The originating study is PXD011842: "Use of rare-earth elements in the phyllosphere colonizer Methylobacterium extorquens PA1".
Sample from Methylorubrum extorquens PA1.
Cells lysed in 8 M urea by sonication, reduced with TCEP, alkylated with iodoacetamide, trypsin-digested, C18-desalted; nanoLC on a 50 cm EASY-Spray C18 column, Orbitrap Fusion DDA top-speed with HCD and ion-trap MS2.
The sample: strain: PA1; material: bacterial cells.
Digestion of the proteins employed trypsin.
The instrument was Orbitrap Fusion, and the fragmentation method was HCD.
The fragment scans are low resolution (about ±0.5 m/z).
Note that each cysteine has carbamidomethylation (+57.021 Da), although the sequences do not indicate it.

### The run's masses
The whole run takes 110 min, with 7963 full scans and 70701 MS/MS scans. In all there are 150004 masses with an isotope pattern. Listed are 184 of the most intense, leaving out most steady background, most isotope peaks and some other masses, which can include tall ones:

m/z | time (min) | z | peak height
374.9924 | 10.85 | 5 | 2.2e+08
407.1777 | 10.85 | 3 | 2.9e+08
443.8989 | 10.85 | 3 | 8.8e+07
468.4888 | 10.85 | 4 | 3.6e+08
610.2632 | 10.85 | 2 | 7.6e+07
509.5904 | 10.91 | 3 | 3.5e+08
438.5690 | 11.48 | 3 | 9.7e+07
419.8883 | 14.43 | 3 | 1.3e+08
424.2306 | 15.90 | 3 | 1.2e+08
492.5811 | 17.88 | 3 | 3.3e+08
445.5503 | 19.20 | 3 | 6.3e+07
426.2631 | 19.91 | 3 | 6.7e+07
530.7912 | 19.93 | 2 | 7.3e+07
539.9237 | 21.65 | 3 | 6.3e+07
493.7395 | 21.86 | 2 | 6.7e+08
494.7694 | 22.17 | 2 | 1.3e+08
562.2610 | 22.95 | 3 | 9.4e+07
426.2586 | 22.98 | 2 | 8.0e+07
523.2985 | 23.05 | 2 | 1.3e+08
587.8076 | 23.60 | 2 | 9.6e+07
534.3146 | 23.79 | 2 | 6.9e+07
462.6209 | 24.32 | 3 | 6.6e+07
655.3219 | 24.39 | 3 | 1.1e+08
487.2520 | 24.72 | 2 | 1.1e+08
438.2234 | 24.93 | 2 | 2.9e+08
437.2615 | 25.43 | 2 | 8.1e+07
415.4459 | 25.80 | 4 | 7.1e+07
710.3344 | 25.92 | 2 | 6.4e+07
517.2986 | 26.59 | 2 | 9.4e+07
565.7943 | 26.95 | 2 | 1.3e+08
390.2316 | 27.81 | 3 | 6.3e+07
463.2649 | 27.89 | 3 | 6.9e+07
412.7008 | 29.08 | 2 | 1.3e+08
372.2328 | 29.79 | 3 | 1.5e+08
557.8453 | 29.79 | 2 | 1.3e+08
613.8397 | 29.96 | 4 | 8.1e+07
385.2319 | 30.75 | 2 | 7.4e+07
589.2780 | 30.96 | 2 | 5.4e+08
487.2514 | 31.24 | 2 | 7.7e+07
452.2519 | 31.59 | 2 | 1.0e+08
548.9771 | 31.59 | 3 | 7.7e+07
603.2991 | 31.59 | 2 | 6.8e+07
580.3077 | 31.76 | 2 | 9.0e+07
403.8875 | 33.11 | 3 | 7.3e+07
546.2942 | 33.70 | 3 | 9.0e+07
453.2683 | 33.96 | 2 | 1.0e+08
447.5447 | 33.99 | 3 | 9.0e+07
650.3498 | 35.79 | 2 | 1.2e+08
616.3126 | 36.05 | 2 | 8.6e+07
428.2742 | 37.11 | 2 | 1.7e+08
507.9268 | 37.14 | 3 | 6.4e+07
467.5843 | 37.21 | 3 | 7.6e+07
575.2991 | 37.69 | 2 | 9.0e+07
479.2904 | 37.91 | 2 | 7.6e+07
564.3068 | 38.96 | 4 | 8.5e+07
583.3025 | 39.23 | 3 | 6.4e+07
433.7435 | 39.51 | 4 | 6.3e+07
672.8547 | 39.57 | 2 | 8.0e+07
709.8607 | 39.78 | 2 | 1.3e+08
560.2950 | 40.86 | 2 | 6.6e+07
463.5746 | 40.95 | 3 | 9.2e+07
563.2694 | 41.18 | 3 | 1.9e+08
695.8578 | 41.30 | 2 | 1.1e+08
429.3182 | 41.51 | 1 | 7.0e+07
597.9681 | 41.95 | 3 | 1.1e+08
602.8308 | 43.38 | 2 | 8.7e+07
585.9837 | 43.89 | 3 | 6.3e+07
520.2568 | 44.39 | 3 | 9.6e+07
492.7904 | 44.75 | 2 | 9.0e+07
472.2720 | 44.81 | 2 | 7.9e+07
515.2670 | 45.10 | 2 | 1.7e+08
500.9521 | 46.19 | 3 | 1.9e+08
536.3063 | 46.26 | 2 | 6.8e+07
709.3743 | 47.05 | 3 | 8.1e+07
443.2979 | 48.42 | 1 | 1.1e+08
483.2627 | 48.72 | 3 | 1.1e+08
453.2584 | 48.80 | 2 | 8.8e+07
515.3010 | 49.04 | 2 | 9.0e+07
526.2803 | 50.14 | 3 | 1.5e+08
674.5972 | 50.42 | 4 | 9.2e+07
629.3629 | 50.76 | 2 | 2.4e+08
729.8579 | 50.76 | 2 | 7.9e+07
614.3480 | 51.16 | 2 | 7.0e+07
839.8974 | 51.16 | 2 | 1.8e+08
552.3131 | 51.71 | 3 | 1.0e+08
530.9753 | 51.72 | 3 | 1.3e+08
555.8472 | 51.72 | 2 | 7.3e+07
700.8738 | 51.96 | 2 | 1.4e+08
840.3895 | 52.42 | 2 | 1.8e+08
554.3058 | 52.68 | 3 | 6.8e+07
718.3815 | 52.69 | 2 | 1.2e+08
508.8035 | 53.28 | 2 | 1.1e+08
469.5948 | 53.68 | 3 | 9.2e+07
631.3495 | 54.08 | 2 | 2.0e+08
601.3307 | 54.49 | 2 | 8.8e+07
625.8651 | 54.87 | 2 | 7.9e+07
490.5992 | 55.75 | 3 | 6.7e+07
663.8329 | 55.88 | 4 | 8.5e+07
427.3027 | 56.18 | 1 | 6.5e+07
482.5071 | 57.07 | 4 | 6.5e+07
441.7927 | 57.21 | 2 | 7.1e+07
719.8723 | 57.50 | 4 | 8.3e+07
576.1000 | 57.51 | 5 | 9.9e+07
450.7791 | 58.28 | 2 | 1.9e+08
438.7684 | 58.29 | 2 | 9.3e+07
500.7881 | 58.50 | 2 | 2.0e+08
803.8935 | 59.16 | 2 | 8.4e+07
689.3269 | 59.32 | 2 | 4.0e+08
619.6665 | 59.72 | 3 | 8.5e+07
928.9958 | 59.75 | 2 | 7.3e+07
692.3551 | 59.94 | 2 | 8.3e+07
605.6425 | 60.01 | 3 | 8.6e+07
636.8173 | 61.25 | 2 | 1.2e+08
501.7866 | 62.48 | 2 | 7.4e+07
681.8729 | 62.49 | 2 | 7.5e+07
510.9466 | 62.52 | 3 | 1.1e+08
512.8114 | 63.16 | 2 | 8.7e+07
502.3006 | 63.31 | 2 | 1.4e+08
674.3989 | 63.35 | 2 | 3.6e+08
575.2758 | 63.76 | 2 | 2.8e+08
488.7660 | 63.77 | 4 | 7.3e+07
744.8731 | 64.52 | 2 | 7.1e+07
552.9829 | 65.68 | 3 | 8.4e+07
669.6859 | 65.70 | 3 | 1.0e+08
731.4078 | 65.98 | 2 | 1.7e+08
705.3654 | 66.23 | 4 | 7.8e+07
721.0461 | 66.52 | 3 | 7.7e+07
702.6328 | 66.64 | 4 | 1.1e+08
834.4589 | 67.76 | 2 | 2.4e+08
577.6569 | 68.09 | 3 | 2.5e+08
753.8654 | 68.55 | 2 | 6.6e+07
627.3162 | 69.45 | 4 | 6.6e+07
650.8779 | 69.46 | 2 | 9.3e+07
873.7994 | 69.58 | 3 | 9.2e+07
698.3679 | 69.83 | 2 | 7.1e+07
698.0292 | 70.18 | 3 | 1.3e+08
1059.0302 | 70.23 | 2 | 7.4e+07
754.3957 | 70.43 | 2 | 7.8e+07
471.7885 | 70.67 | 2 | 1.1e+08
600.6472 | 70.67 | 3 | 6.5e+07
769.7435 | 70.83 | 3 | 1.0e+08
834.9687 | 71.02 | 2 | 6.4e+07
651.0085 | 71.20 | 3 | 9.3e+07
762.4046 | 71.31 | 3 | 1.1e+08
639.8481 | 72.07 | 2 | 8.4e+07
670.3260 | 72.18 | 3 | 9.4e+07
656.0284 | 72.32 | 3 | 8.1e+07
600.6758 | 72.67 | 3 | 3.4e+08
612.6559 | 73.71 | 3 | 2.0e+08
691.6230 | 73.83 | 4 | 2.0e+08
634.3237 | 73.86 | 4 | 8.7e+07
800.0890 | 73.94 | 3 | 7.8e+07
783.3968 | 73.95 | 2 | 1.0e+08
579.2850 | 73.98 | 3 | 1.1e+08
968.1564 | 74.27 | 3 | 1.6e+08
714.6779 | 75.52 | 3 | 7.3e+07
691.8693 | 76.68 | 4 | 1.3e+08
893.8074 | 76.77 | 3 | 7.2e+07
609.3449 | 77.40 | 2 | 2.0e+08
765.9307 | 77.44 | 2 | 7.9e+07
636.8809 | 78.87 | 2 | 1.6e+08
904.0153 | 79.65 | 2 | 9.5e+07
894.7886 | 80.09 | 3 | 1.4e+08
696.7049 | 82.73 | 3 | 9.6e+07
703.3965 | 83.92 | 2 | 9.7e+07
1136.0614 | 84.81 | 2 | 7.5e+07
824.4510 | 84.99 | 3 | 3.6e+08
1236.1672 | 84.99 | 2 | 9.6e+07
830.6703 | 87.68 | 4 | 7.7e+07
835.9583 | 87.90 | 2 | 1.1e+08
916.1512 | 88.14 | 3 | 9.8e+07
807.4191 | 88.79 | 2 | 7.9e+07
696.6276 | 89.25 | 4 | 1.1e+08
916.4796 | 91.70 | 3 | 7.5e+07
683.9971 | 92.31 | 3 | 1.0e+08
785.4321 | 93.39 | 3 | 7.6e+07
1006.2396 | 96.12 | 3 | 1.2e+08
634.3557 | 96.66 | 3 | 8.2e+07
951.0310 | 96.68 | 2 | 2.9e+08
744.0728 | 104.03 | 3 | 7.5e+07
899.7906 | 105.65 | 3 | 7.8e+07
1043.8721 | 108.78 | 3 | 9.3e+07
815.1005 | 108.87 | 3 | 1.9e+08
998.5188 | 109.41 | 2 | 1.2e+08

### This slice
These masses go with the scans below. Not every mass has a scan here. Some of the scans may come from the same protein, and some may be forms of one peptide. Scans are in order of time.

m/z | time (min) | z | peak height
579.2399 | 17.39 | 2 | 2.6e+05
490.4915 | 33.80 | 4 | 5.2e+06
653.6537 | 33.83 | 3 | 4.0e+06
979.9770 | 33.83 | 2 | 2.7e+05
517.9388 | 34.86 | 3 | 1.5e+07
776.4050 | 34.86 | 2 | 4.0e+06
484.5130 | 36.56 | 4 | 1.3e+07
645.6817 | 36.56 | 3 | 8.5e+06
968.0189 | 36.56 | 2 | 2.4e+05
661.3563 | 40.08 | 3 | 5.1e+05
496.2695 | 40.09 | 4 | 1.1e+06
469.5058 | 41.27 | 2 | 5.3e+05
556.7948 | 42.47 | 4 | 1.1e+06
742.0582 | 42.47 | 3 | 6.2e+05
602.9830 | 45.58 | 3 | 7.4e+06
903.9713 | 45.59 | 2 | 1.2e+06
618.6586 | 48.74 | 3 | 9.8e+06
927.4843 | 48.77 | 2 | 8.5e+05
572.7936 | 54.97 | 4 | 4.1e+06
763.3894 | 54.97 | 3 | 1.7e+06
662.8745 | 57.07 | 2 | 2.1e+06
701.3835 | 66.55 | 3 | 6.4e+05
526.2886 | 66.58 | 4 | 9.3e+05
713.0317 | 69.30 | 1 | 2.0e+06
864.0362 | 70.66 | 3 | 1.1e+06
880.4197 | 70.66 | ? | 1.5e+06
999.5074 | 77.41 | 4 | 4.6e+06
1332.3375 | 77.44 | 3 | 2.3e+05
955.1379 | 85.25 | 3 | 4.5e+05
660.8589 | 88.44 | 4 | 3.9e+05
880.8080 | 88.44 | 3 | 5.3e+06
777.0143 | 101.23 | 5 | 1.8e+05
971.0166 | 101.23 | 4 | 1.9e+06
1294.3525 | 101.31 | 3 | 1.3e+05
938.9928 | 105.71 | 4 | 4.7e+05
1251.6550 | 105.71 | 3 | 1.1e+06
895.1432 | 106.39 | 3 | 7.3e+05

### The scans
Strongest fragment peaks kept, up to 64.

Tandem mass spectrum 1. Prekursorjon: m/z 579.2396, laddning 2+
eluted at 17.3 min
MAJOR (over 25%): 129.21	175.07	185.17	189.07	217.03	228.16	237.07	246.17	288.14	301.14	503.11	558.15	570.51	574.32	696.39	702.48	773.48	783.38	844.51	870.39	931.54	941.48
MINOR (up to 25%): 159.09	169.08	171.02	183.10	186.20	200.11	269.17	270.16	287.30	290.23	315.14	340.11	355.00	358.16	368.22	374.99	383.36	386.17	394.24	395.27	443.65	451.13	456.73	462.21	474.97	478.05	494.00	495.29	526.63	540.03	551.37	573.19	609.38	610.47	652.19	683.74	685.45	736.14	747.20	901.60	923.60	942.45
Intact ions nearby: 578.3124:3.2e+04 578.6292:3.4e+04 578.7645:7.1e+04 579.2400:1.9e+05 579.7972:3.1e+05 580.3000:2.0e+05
Likeliest peptide: SEASSSFGDDR
Posterior probability: 99%
Other contenders: none in contention
Protein: propionyl-CoA carboxylase (Mchl_3221, B7KT29, Methylorubrum extorquens)
Identified fragments: 175.07: y1; 189.07: a2; 217.03: b2; 288.14: b3; 290.23: y2; 462.21: y4 or b5; 570.51: p-H2O^2; 609.38: y5; 610.47: y5 iso1; 696.39: y6; 783.38: y7; 870.39: y8; 941.48: y9; 942.45: y9 iso1

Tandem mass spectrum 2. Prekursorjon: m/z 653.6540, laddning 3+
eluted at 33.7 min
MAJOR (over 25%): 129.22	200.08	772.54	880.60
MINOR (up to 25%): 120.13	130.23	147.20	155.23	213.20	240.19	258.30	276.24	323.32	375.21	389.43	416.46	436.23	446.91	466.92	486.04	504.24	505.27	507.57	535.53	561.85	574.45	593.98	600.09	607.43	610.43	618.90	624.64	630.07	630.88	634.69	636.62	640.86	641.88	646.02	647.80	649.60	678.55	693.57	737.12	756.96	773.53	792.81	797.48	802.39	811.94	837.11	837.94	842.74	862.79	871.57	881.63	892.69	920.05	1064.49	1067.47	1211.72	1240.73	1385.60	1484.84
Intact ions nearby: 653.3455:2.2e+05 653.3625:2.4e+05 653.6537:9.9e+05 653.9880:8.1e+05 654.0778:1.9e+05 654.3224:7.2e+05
Likeliest peptide: AKSEASSSFGDDRVFVEK
Posterior probability: 99%
Other contenders: none in contention
Protein: propionyl-CoA carboxylase (Mchl_3221, B7KT29, Methylorubrum extorquens)
Identified fragments: 120.13: immonium F; 129.22: y1-H2O; 147.20: y1; 200.08: b2; 258.30: y2-H2O; 276.24: y2; 375.21: y3; 389.43: y6^2; 446.91: y7^2 or b13^3; 574.45: b6; 630.07: y17^3; 640.86: y11-H2O^2; 647.80: p-H2O^3; 693.57: y12^2; 737.12: y13^2; 772.54: y14^2; 837.11: y15^2; 842.74: b16^2; 871.57: y16-H2O^2; 880.60: y16^2; 892.69: y7; 1064.49: y9; 1067.47: b11; 1211.72: y10; 1385.60: y12

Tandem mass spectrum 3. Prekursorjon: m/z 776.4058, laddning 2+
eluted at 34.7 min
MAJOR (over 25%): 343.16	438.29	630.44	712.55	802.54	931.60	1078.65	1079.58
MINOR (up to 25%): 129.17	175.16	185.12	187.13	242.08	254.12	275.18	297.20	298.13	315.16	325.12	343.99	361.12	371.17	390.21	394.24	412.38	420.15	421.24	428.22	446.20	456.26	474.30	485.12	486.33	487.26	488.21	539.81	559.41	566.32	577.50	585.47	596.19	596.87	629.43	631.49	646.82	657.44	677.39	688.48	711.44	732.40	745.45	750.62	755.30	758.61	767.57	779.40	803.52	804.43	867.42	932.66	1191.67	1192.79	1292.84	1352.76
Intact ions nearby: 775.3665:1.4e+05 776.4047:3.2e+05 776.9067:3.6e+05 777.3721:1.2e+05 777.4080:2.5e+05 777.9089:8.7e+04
Likeliest peptide: GTTTLFEGDAANVKK
Posterior probability: 99%
Other contenders: none in contention
Protein: Large ribosomal subunit protein bL35 (rpmI, A9W370, Methylorubrum extorquens)
Identified fragments: 129.17: y1-H2O; 242.08: b3-H2O; 275.18: y2; 343.16: b4-H2O; 361.12: b4; 456.26: b5-H2O; 474.30: b5; 539.81: y10^2; 559.41: y5; 630.44: y6; 631.49: y6 iso1; 646.82: y12^2; 688.48: y13-H2O^2; 732.40: b7-H2O; 745.45: y7; 750.62: b7; 767.57: p-H2O^2; 779.40: a8; 802.54: y8; 803.52: y8 iso1; 931.60: y9; 932.66: y9 iso1; 1078.65: y10; 1079.58: y10 iso1; 1191.67: y11; 1192.79: y11 iso1; 1292.84: y12

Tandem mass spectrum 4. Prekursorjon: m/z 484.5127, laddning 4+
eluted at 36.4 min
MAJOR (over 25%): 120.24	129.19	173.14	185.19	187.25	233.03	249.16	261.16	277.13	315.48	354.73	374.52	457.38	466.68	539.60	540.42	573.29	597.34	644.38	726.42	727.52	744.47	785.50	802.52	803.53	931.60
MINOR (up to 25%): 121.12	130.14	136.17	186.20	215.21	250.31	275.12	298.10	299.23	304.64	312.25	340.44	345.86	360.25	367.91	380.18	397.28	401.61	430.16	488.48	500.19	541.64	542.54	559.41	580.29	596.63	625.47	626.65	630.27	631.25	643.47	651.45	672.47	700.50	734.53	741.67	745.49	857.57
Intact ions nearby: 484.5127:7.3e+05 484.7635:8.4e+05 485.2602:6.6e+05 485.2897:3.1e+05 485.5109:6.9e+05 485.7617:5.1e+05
Compared with scan 3, this peptide measures about 383.22 Da heavier. Shared peaks include scan 3's y2, y5, y6, y8 and y9. Moved by the same mass: scan 3's b4 to 744.47 (b7 here), b5 to 857.57 (b8 here).
Likeliest peptide: NLRGTTTLFEGDAANVKK
Posterior probability: 99%
Other contenders: none in contention
Protein: Large ribosomal subunit protein bL35 (rpmI, A9W370, Methylorubrum extorquens)
Identified fragments: 120.24: immonium F; 129.19: y1-H2O; 275.12: y2; 374.52: y3; 466.68: y9^2; 488.48: y4; 542.54: b5 or y5-NH3; 559.41: y5; 596.63: y11^2; 597.34: b17^3; 625.47: b6-H2O; 630.27: y6; 643.47: b6; 726.42: b7-H2O; 744.47: b7; 785.50: y8-NH3; 802.52: y8; 857.57: b8; 931.60: y9

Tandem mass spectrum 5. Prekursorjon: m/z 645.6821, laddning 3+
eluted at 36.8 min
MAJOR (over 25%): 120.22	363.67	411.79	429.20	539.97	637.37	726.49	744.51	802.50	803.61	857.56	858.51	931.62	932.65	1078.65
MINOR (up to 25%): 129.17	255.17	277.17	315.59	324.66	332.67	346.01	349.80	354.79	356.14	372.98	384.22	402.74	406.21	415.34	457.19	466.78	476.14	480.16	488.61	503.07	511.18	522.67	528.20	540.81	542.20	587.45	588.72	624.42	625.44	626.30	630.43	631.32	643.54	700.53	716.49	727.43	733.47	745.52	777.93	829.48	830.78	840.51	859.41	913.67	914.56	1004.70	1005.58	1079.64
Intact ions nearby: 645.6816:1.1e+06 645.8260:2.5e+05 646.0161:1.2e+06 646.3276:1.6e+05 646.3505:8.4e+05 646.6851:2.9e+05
Same neutral mass as scan 4, in a different charge state and at about the same time. Shared peaks include that scan's b6, b7, b8, y6, y8 and y9.
Likeliest peptide: NLRGTTTLFEGDAANVKK
Posterior probability: 99%
Other contenders: none in contention
Protein: Large ribosomal subunit protein bL35 (rpmI, A9W370, Methylorubrum extorquens)
Identified fragments: 120.22: immonium F; 129.17: y1-H2O; 372.98: b7^2; 503.07: b9^2; 539.97: y10^2; 625.44: b6-H2O; 630.43: y6; 643.54: b6; 716.49: a7; 726.49: b7-H2O; 744.51: b7; 745.52: y7; 802.50: y8; 803.61: y8 iso1; 840.51: b8-NH3; 857.56: b8; 858.51: b8 iso1; 931.62: y9; 932.65: y9 iso1; 1004.70: b9; 1005.58: b9 iso1; 1078.65: y10; 1079.64: y10 iso1

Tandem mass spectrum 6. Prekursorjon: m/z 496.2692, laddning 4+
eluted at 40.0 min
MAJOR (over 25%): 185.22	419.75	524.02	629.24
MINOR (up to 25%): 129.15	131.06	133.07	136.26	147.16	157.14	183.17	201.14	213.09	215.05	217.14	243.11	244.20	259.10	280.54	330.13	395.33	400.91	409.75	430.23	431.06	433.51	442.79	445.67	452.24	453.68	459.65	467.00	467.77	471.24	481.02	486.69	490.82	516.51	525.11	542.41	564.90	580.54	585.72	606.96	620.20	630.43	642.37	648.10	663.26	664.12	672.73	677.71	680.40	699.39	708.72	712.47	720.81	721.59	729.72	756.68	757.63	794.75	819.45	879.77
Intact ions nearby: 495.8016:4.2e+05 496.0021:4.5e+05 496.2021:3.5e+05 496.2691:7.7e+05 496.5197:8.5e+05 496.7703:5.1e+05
Likeliest peptide: VIEEAPSPLLDEETRRK
Posterior probability: 99%
Other contenders: none in contention
Protein: propionyl-CoA carboxylase (Mchl_3221, B7KT29, Methylorubrum extorquens)
Identified fragments: 129.15: y1-H2O; 147.16: y1; 185.22: a2; 213.09: b2; 419.75: y10^3; 471.24: b4; 516.51: b10-H2O^2; 524.02: y8^2; 542.41: b5; 580.54: y9^2; 629.24: y10^2; 672.73: y11^2; 756.68: y13^2

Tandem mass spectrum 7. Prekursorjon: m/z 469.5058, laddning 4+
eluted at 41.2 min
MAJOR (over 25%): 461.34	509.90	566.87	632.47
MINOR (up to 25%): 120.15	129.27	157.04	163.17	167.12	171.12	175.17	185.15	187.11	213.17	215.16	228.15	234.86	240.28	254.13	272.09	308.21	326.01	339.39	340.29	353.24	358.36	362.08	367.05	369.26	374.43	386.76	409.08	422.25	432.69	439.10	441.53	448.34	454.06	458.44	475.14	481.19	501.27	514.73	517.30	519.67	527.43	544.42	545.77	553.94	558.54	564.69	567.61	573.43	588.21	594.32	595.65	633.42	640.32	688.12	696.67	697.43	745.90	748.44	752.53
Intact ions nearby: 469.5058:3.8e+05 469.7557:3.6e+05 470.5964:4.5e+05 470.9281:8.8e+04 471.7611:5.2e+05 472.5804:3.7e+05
Likeliest peptide: LGTLVQMNPPVRDAAHR
Posterior probability: 99%
Other contenders: none in contention
Protein: Dihydroorotase (BK022_21400, A0A1S1NWN6, Methylorubrum extorquens)
Identified fragments: 157.04: y1-H2O or y2^2; 171.12: b2; 175.17: y1; 254.13: b3-H2O; 272.09: b3; 454.06: y4; 461.34: y8^2; 509.90: y9^2; 566.87: y10^2 or b11-H2O^2; 588.21: y16^3; 594.32: b6-H2O; 632.47: y11^2; 696.67: y12^2; 745.90: y13^2

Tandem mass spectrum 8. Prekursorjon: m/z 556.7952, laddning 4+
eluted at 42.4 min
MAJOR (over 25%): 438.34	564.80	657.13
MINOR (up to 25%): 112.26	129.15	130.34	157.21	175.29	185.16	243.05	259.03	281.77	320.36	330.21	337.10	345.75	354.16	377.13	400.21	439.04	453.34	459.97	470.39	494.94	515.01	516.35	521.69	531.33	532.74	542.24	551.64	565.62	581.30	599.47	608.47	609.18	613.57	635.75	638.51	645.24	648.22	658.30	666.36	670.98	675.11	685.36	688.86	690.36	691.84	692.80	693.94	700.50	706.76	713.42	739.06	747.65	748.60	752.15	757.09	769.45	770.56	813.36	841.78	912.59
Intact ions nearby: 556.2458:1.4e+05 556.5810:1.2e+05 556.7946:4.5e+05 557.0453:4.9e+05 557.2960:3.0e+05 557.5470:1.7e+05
Likeliest peptide: NQKVIEEAPSPLLDEETRR
Posterior probability: 98%
Other contenders: none in contention
Protein: propionyl-CoA carboxylase (Mchl_3221, B7KT29, Methylorubrum extorquens)
Identified fragments: 157.21: y1-H2O or y2-H2O^2; 243.05: b2; 438.34: y11^3; 470.39: b4; 564.80: y9^2; 608.47: y10^2; 648.22: y11-H2O^2 or y11-NH3^2; 657.13: y11^2; 690.36: y5; 692.80: y12^2; 912.59: b8

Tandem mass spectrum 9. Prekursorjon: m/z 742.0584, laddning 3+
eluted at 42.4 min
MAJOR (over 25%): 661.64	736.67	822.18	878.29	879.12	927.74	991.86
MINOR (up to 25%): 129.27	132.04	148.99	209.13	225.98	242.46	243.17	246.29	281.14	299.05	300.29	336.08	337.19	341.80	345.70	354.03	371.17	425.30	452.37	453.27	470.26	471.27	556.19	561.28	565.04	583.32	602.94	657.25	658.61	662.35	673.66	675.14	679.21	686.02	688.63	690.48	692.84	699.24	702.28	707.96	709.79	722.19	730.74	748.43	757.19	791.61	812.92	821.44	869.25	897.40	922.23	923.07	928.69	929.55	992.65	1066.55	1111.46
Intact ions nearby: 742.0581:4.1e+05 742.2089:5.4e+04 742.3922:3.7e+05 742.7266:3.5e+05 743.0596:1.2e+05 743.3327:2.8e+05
Same neutral mass as scan 8, at another charge and at about the same time. Shared peaks include scan 8's b2, b4, y5, y9^2 and y12^2.
Likeliest peptide: NQKVIEEAPSPLLDEETRR
Posterior probability: 99%
Other contenders: none in contention
Protein: propionyl-CoA carboxylase (Mchl_3221, B7KT29, Methylorubrum extorquens)
Identified fragments: 225.98: b2-NH3; 243.17: b2; 371.17: b3; 452.37: b4-H2O; 470.26: b4; 471.27: b4 iso1; 561.28: y4; 565.04: y9^2; 583.32: b5; 661.64: y17^3; 690.48: y5; 692.84: y12^2; 757.19: y13^2; 821.44: y14^2; 878.29: y15^2; 927.74: y16^2; 991.86: y17^2

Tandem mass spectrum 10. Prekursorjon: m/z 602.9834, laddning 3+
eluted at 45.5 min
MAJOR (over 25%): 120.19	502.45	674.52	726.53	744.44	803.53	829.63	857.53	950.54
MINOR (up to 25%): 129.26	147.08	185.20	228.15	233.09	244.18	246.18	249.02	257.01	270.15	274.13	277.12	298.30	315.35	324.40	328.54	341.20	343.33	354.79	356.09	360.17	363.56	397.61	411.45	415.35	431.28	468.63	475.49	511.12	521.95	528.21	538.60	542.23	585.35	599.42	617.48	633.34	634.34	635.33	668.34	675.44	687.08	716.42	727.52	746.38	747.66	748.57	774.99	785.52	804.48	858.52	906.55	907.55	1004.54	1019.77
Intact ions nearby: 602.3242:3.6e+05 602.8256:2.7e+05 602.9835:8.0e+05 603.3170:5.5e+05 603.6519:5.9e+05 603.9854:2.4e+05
Compared with scan 4, this peptide measures about 128.09 Da lighter. Recurring here: scan 4's b7 and b8. Shifted by that mass: scan 4's y2 to 147.08 (y1 here), y3 to 246.18 (y2 here), y4 to 360.17 (y3 here), y5 to 431.28 (y4 here), y6 to 502.45 (y5 here).
Likeliest peptide: NLRGTTTLFEGDAANVK
Posterior probability: 99%
Other contenders: none in contention
Protein: Large ribosomal subunit protein bL35 (rpmI, A9W370, Methylorubrum extorquens)
Identified fragments: 120.19: immonium F; 129.26: y1-H2O; 147.08: y1; 228.15: b2 or y2-H2O; 246.18: y2; 343.33: y3-NH3; 360.17: y3; 431.28: y4; 502.45: y5; 542.23: b5; 599.42: y6-H2O; 617.48: y6; 633.34: y12^2; 674.52: y7; 675.44: y7 iso1; 726.53: b7-H2O; 744.44: b7; 803.53: y8; 804.48: y8 iso1; 857.53: b8; 858.52: b8 iso1; 950.54: y9; 1004.54: b9

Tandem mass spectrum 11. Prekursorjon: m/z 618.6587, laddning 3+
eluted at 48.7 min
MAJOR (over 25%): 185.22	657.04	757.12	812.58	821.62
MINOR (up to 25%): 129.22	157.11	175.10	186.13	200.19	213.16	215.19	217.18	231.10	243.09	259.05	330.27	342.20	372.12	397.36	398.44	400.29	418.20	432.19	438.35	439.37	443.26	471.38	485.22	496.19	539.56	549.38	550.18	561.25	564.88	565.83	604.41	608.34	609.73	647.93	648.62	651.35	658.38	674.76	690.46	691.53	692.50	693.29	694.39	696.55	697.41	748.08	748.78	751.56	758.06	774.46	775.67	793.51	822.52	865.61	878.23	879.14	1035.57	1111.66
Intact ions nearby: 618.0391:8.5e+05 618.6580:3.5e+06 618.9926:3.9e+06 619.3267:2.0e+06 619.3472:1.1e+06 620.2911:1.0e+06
Against scan 6, this peptide measures about 128.09 Da lighter. Shared peaks include that scan's b2 and b4. Moved by the same mass, divided by the ion's charge: that scan's y10^2 to 564.88 (y9^2 here), y11^2 to 608.34 (y10^2 here), y13^2 to 692.50 (y12^2 here).
Likeliest peptide: VIEEAPSPLLDEETRR
Posterior probability: 99%
Other contenders: none in contention
Protein: propionyl-CoA carboxylase (Mchl_3221, B7KT29, Methylorubrum extorquens)
Identified fragments: 175.10: y1; 185.22: a2; 213.16: b2; 342.20: b3; 438.35: y11^3; 471.38: b4; 564.88: y9^2; 608.34: y10^2; 657.04: y11^2; 690.46: y5; 691.53: y5 iso1; 692.50: y12^2; 748.08: y13-H2O^2; 757.12: y13^2; 812.58: y14-H2O^2; 821.62: y14^2; 878.23: y15^2

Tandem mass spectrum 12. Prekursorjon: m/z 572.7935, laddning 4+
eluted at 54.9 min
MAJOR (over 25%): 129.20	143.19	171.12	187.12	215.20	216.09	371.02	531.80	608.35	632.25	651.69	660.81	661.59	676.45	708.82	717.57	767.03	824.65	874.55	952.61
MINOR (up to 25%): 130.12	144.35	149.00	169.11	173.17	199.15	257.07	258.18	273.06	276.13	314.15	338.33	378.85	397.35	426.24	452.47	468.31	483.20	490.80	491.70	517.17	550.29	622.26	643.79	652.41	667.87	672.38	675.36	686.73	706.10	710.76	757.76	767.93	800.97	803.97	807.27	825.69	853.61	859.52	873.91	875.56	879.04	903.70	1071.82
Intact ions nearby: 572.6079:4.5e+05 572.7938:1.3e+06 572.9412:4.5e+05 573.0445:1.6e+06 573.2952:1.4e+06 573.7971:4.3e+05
Likeliest peptide: GLSQGVVDVLGSDHAPHTLEEK
Posterior probability: 99%
Other contenders: none in contention
Protein: Dihydroorotase (BK022_21400, A0A1S1NWN6, Methylorubrum extorquens)
Identified fragments: 129.20: y1-H2O; 143.19: a2; 171.12: b2; 258.18: b3; 276.13: y2; 378.85: y6^2 or b8^2; 426.24: b5-NH3; 632.25: y11^2; 660.81: y12^2; 717.57: y13^2; 767.03: y14^2 or b16^2; 824.65: y15^2; 853.61: y7; 873.91: y16^2; 1071.82: b21^2

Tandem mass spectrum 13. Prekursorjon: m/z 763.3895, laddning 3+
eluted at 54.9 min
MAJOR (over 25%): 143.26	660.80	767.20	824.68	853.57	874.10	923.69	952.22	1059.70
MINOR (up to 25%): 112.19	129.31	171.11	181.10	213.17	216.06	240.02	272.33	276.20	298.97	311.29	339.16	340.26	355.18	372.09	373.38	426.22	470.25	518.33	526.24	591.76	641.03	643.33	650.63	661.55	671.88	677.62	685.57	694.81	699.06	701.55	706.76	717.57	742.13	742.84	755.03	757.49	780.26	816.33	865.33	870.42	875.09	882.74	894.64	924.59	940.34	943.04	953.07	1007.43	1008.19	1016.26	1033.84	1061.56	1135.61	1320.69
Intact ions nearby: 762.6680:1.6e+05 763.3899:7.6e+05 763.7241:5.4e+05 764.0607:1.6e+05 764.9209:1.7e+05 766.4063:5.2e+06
The same neutral mass as scan 12, at another charge and at about the same time. Recurring here: that scan's b2, y2, y7, y12^2, y13^2, y15^2 and y16^2.
Likeliest peptide: GLSQGVVDVLGSDHAPHTLEEK
Posterior probability: 99%
Other contenders: none in contention
Protein: Dihydroorotase (BK022_21400, A0A1S1NWN6, Methylorubrum extorquens)
Identified fragments: 143.26: a2; 171.11: b2; 240.02: b3-H2O; 276.20: y2; 426.22: b5-NH3; 518.33: y4; 660.80: y12^2; 671.88: b20^3 or y19-H2O^3; 706.76: y20^3; 717.57: y13^2; 757.49: p-H2O^3; 767.20: y14^2 or b16^2; 824.68: y15^2; 853.57: y7; 874.10: y16^2; 923.69: y17^2; 952.22: y18^2; 1016.26: y19^2; 1059.70: y20^2; 1061.56: y9; 1320.69: y12

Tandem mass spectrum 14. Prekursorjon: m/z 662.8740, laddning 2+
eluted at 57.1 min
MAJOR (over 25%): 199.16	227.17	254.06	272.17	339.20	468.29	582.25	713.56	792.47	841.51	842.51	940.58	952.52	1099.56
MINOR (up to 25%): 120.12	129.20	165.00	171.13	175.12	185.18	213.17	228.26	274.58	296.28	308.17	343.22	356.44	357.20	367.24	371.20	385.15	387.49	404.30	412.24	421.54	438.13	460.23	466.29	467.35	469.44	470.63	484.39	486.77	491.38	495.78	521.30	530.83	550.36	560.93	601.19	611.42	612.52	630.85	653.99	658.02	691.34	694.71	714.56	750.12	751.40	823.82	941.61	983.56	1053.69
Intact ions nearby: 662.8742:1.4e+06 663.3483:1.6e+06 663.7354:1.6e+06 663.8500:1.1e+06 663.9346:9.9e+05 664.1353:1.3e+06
Against scan 7, this peptide measures about 550.26 Da lighter. Shared peaks include scan 7's b2, b3 and y1.
Likeliest peptide: LGTLVQMNPPVR
Posterior probability: 99%
Other contenders: none in contention
Protein: Dihydroorotase (BK022_21400, A0A1S1NWN6, Methylorubrum extorquens)
Identified fragments: 171.13: b2; 175.12: y1; 254.06: b3-H2O; 272.17: b3; 357.20: a4 or y6^2; 367.24: b4-H2O; 371.20: y3; 385.15: b4; 466.29: b5-H2O; 468.29: y4; 469.44: y4 iso1; 484.39: b5; 582.25: y5; 612.52: b6; 653.99: p-H2O^2; 713.56: y6; 714.56: y6 iso1; 841.51: y7; 842.51: y7 iso1; 940.58: y8; 941.61: y8 iso1; 1053.69: y9

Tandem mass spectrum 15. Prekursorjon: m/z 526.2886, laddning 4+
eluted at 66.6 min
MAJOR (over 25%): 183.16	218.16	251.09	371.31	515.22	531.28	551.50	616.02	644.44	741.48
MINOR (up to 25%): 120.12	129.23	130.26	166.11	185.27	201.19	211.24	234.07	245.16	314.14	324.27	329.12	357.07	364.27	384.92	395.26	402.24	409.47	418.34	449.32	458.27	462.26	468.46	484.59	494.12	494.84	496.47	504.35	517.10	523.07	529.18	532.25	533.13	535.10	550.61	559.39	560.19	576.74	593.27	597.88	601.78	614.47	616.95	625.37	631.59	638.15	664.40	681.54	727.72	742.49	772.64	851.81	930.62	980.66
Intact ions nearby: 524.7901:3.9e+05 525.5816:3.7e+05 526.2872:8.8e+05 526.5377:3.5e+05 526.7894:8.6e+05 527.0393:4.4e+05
Likeliest peptide: IHILHISTADEMPILAEAK
Posterior probability: 99%
Other contenders: none in contention
Protein: Dihydroorotase (BK022_21400, A0A1S1NWN6, Methylorubrum extorquens)
Identified fragments: 201.19: y2-NH3; 218.16: y2; 251.09: b2; 364.27: b3; 371.31: y7^2; 418.34: y4; 449.32: a4 or b8-H2O^2; 458.27: b8^2; 494.12: b9^2; 531.28: y5; 532.25: y5 iso1; 551.50: b10^2; 614.47: b5; 616.02: b11^2; 644.44: y6; 681.54: b12^2; 741.48: y7; 742.49: y7 iso1

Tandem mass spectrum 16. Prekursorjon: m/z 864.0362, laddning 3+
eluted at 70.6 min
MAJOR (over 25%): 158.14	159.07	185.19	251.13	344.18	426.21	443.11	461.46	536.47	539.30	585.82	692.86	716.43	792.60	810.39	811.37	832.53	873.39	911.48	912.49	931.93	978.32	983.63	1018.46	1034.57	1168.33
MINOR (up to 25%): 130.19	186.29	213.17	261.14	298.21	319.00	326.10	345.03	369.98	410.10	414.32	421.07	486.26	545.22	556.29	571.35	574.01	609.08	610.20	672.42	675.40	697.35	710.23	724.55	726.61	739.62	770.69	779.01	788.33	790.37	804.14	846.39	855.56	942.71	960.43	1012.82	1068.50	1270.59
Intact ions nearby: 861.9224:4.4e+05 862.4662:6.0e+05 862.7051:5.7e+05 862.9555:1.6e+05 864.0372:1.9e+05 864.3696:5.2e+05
Likeliest peptide: no reliable match

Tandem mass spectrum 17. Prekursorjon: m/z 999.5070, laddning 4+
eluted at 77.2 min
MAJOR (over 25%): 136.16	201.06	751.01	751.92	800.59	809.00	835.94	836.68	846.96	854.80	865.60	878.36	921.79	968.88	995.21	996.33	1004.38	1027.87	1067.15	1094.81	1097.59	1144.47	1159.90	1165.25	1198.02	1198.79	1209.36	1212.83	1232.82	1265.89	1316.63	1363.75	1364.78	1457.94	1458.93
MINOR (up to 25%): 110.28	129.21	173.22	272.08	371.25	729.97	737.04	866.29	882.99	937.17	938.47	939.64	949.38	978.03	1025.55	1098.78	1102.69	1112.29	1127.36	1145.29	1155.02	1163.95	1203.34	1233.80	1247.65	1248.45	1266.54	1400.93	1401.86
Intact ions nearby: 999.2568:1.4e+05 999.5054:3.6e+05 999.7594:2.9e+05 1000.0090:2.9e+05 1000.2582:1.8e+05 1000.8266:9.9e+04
Likeliest peptide: TVAVYSDADRDAVHVAMADEAVHIGPAPAAQSYLLIEK with an M+1 precursor
Posterior probability: 85%
Other contenders: anything else 15%
Protein: propionyl-CoA carboxylase (Mchl_3221, B7KT29, Methylorubrum extorquens)
Identified fragments: 110.28: immonium H; 129.21: y1-H2O; 136.16: immonium Y; 173.22: a2; 201.06: b2; 272.08: b3; 371.25: b4; 751.01: b14^2; 800.59: b15^2; 809.00: b23^3; 835.94: b16^2; 854.80: y16^2; 865.60: y7; 921.79: b27^3; 937.17: b18^2; 1004.38: y19^2; 1094.81: b21^2; 1127.36: b33^3; 1144.47: b22^2; 1165.25: b34^3; 1198.02: y23^2; 1212.83: b23^2; 1232.82: y11; 1233.80: y11 iso1; 1247.65: y24^2 or b12-NH3; 1316.63: y25^2; 1363.75: b13; 1364.78: b13 iso1; 1400.93: y13; 1401.86: y13 iso1; 1457.94: y14; 1458.93: y28^2

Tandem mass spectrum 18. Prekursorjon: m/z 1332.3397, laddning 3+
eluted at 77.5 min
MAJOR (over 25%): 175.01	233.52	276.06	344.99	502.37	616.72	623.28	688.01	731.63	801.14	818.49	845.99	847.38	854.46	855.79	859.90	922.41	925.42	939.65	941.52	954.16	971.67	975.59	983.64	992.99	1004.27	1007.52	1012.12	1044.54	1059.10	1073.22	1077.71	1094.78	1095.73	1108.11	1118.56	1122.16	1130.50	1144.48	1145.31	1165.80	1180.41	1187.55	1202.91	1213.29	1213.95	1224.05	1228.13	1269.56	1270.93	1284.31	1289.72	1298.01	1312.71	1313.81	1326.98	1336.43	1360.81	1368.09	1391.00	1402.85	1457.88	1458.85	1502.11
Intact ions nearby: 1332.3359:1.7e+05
Likeliest peptide: TVAVYSDADRDAVHVAMADEAVHIGPAPAAQSYLLIEK with an M+1 precursor
Posterior probability: 25%
Other contenders: TVAVYSDADR[Deamidated]DAVHVAMADEAVHIGPAPAAQSYLLIEK 10%; anything else 65%
The 1 Da shift has two readings: isotope or deamidation.
Protein: propionyl-CoA carboxylase (Mchl_3221, B7KT29, Methylorubrum extorquens), if the peptide is right
Identified fragments, taking the likeliest candidate: 276.06: y2; 502.37: y4; 922.41: b9; 975.59: y8-H2O; 1004.27: y19^2; 1059.10: b20^2; 1094.78: b21^2; 1144.48: b22^2; 1269.56: b24^2; 1298.01: b25^2; 1457.88: y14

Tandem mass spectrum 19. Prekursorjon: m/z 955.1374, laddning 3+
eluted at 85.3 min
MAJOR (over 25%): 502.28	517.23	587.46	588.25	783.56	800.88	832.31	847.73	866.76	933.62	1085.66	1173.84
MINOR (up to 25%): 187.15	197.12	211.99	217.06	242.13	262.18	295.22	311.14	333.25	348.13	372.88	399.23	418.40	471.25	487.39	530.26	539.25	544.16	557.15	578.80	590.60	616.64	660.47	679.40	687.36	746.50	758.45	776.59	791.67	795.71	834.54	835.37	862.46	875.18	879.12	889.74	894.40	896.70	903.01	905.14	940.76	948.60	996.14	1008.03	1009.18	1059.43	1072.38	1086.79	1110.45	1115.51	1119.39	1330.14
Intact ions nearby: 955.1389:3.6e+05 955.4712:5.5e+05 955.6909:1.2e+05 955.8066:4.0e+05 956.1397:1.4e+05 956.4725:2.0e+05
Likeliest peptide: AAVMGGVTAVFEMPNTNPQTTSAAALADK
Posterior probability: 99%
Other contenders: none in contention
Protein: Dihydroorotase (BK022_21400, A0A1S1NWN6, Methylorubrum extorquens)
Identified fragments: 242.13: b3; 262.18: y2; 333.25: y3; 487.39: b6; 517.23: y5; 587.46: y12^2; 687.36: b8; 746.50: y8; 758.45: b9; 800.88: y16^2; 847.73: y9; 894.40: b18^2; 948.60: y10; 1009.18: b20^2; 1173.84: y12

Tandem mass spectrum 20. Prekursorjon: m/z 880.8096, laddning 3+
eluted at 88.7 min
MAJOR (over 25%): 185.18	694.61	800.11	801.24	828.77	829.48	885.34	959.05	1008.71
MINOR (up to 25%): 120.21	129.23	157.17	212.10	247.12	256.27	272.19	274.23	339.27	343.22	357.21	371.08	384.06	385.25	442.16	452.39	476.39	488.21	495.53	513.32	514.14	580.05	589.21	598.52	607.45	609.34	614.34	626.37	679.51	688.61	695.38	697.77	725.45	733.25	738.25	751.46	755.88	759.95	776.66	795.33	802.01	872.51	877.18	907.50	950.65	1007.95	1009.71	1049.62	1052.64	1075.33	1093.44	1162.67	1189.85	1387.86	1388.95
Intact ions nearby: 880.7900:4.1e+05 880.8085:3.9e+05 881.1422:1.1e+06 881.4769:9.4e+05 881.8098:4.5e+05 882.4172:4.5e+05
Likeliest peptide: ALAEAGIVFIGPNPGAIAAMGDKIESK
Posterior probability: 99%
Other contenders: none in contention
Protein: propionyl-CoA carboxylase (Mchl_3221, B7KT29, Methylorubrum extorquens)
Identified fragments: 120.21: immonium F; 157.17: a2; 185.18: b2; 256.27: b3; 357.21: a4; 385.25: b4; 476.39: y4; 513.32: b6; 626.37: b7; 694.61: y14^2; 725.45: b8; 751.46: y15^2; 800.11: y16^2; 828.77: y17^2; 872.51: b9; 885.34: y18^2; 907.50: y8; 1007.95: y20^2; 1049.62: y10; 1093.44: y22^2; 1162.67: y11; 1387.86: y14; 1388.95: y14 iso1

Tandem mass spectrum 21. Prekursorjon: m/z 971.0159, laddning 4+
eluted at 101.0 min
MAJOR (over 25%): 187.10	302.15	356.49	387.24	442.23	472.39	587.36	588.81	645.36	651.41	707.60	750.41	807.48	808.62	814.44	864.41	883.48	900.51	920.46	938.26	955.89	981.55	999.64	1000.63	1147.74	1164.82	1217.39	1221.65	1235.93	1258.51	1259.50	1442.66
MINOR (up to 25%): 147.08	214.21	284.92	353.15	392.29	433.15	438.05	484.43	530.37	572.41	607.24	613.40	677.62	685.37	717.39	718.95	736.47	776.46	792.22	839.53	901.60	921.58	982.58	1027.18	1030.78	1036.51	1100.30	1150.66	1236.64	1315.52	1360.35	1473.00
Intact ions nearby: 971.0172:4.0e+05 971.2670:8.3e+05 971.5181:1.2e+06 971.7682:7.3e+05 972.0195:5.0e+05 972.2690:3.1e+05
Likeliest peptide: KAAAAAEVSTVPGFLGVIESPEHAVTIADEIGYPVMIK
Posterior probability: 90%
Other contenders: none in contention
Protein: propionyl-CoA carboxylase (Mchl_3221, B7KT29, Methylorubrum extorquens) (or a close relative)
Identified fragments: 147.08: y1; 472.39: y4-H2O; 484.43: b6; 587.36: y5; 613.40: b7; 707.60: b15^2; 750.41: y6; 807.48: y7; 808.62: y7 iso1; 883.48: b10-NH3; 900.51: b10; 901.60: b10 iso1; 920.46: y8; 921.58: y8 iso1; 981.55: b11-H2O; 999.64: b11; 1000.63: b11 iso1; 1100.30: y20^2; 1164.82: y10; 1235.93: y11

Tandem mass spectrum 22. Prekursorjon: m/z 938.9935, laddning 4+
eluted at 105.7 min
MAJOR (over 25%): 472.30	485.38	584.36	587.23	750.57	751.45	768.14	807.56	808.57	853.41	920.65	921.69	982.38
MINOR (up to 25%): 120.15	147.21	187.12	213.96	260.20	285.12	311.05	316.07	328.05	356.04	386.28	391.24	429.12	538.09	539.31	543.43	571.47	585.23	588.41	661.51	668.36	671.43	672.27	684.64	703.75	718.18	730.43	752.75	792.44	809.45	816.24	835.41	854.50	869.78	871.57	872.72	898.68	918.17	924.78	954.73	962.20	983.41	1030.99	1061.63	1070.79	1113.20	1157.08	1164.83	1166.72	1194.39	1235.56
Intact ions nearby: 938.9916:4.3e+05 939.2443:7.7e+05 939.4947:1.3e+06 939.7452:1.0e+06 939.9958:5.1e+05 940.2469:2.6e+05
Against scan 21, this peptide measures about 128.09 Da lighter. The peaks in common include that scan's y1, y5, y6, y7, y8, y10 and y11. Moved by the same mass: scan 21's b6 to 356.04 (b5 here), b7 to 485.38 (b6 here), b11 to 871.57 (b10 here).
Likeliest peptide: AAAAAEVSTVPGFLGVIESPEHAVTIADEIGYPVMIK
Posterior probability: 99%
Other contenders: none in contention
Protein: propionyl-CoA carboxylase (Mchl_3221, B7KT29, Methylorubrum extorquens) (or a close relative)
Identified fragments: 120.15: immonium F; 147.21: y1; 260.20: y2; 285.12: b4; 356.04: b5; 391.24: y3; 472.30: y4-H2O; 485.38: b6; 584.36: b7; 585.23: b7 iso1; 587.23: y5; 588.41: y5 iso1; 671.43: b8; 750.57: y6; 807.56: y7; 808.57: y7 iso1; 853.41: b10-H2O; 854.50: b10-H2O iso1; 871.57: b10; 920.65: y8; 1157.08: y21^2 or y33^3; 1164.83: y10; 1194.39: b25-H2O^2; 1235.56: y11

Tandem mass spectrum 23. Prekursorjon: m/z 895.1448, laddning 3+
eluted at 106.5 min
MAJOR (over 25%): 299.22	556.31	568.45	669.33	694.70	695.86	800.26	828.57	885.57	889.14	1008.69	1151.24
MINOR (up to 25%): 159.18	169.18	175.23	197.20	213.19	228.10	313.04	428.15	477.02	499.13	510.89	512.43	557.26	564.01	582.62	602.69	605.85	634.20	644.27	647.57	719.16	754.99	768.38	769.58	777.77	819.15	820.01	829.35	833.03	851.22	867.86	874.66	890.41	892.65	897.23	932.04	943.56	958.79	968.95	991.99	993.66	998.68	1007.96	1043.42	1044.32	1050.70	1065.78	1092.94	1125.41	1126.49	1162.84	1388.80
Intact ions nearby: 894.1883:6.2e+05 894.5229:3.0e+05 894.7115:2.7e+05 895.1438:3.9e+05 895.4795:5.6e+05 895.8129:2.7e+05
Likeliest peptide: [Carbamyl]-ALAEAGIVFIGPNPGAIAAMGDKIESK
Posterior probability: 40%
Other contenders: anything else 60%
Protein: propionyl-CoA carboxylase (Mchl_3221, B7KT29, Methylorubrum extorquens), if the peptide is right
Identified fragments: 228.10: b2; 299.22: b3; 428.15: b4; 499.13: b5; 556.31: b6; 557.26: b6 iso1; 669.33: b7; 694.70: y14^2; 719.16: y6; 768.38: b8; 800.26: y16^2; 828.57: y17^2; 890.41: y8-NH3; 958.79: y19^2; 1007.96: y20^2; 1092.94: y22^2; 1162.84: y11

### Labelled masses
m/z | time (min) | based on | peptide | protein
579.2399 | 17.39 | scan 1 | SEASSSFGDDR | propionyl-CoA carboxylase (B7KT29)
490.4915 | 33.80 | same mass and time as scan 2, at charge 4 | AKSEASSSFGDDRVFVEK | propionyl-CoA carboxylase (B7KT29)
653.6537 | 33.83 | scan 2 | AKSEASSSFGDDRVFVEK | propionyl-CoA carboxylase (B7KT29)
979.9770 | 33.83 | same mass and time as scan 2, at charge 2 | AKSEASSSFGDDRVFVEK | propionyl-CoA carboxylase (B7KT29)
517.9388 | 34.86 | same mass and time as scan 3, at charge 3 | GTTTLFEGDAANVKK | rpmI
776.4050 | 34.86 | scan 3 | GTTTLFEGDAANVKK | rpmI
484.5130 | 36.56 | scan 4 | NLRGTTTLFEGDAANVKK | rpmI
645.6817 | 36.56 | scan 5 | NLRGTTTLFEGDAANVKK | rpmI
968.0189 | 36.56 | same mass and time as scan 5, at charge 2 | NLRGTTTLFEGDAANVKK | rpmI
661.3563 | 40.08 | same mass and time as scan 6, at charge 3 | VIEEAPSPLLDEETRRK | propionyl-CoA carboxylase (B7KT29)
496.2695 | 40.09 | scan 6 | VIEEAPSPLLDEETRRK | propionyl-CoA carboxylase (B7KT29)
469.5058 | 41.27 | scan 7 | LGTLVQMNPPVRDAAHR | Dihydroorotase (A0A1S1NWN6)
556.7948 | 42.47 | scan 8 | NQKVIEEAPSPLLDEETRR | propionyl-CoA carboxylase (B7KT29)
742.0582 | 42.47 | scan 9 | NQKVIEEAPSPLLDEETRR | propionyl-CoA carboxylase (B7KT29)
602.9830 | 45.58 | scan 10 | NLRGTTTLFEGDAANVK | rpmI
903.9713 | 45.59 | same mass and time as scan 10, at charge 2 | NLRGTTTLFEGDAANVK | rpmI
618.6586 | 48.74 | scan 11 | VIEEAPSPLLDEETRR | propionyl-CoA carboxylase (B7KT29)
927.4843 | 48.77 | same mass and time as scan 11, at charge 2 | VIEEAPSPLLDEETRR | propionyl-CoA carboxylase (B7KT29)
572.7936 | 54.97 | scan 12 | GLSQGVVDVLGSDHAPHTLEEK | Dihydroorotase (A0A1S1NWN6)
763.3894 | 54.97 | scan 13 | GLSQGVVDVLGSDHAPHTLEEK | Dihydroorotase (A0A1S1NWN6)
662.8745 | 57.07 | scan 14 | LGTLVQMNPPVR | Dihydroorotase (A0A1S1NWN6)
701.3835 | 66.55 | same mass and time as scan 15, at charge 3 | IHILHISTADEMPILAEAK | Dihydroorotase (A0A1S1NWN6)
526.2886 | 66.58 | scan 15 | IHILHISTADEMPILAEAK | Dihydroorotase (A0A1S1NWN6)
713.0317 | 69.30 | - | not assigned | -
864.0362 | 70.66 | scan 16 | not assigned | -
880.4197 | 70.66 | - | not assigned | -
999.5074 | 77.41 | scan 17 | TVAVYSDADRDAVHVAMADEAVHIGPAPAAQSYLLIEK with an M+1 precursor | propionyl-CoA carboxylase (B7KT29)
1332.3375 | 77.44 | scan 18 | TVAVYSDADRDAVHVAMADEAVHIGPAPAAQSYLLIEK with an M+1 precursor (only a guess) | propionyl-CoA carboxylase (B7KT29), if the peptide is right
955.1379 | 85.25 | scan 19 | AAVMGGVTAVFEMPNTNPQTTSAAALADK | Dihydroorotase (A0A1S1NWN6)
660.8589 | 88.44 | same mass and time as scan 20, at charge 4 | ALAEAGIVFIGPNPGAIAAMGDKIESK | propionyl-CoA carboxylase (B7KT29)
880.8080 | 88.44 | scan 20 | ALAEAGIVFIGPNPGAIAAMGDKIESK | propionyl-CoA carboxylase (B7KT29)
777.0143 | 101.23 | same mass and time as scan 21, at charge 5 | KAAAAAEVSTVPGFLGVIESPEHAVTIADEIGYPVMIK | propionyl-CoA carboxylase (B7KT29) (or a close relative)
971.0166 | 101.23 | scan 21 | KAAAAAEVSTVPGFLGVIESPEHAVTIADEIGYPVMIK | propionyl-CoA carboxylase (B7KT29) (or a close relative)
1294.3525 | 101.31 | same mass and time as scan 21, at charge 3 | KAAAAAEVSTVPGFLGVIESPEHAVTIADEIGYPVMIK | propionyl-CoA carboxylase (B7KT29) (or a close relative)
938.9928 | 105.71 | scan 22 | AAAAAEVSTVPGFLGVIESPEHAVTIADEIGYPVMIK | propionyl-CoA carboxylase (B7KT29) (or a close relative)
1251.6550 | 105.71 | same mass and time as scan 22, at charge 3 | AAAAAEVSTVPGFLGVIESPEHAVTIADEIGYPVMIK | propionyl-CoA carboxylase (B7KT29) (or a close relative)
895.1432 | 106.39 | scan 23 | [Carbamyl]-ALAEAGIVFIGPNPGAIAAMGDKIESK (only a guess) | propionyl-CoA carboxylase (B7KT29), if the peptide is right

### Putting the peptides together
- Scans 1, 2, 6, 8, 9, 11, 17, 20, 21 and 22: 9 peptides of propionyl-CoA carboxylase (Mchl_3221, B7KT29, Methylorubrum extorquens). These scans cover residues 28-65, 94-158, 184-201 and 235-254 of its 667 residues. 2 of the peptides could also come from a close relative. Scans 18 and 23 may belong here too.
- Scans 3, 4, 5 and 10: 3 peptides of Large ribosomal subunit protein bL35 (rpmI, A9W370, Methylorubrum extorquens). These scans cover residues 43-60 of its 67 residues.
- Scans 7, 12, 13, 14, 15 and 19: 5 peptides of Dihydroorotase (BK022_21400, A0A1S1NWN6, Methylorubrum extorquens). These scans cover residues 82-110, 230-248, 271-287 and 293-314 of its 445 residues.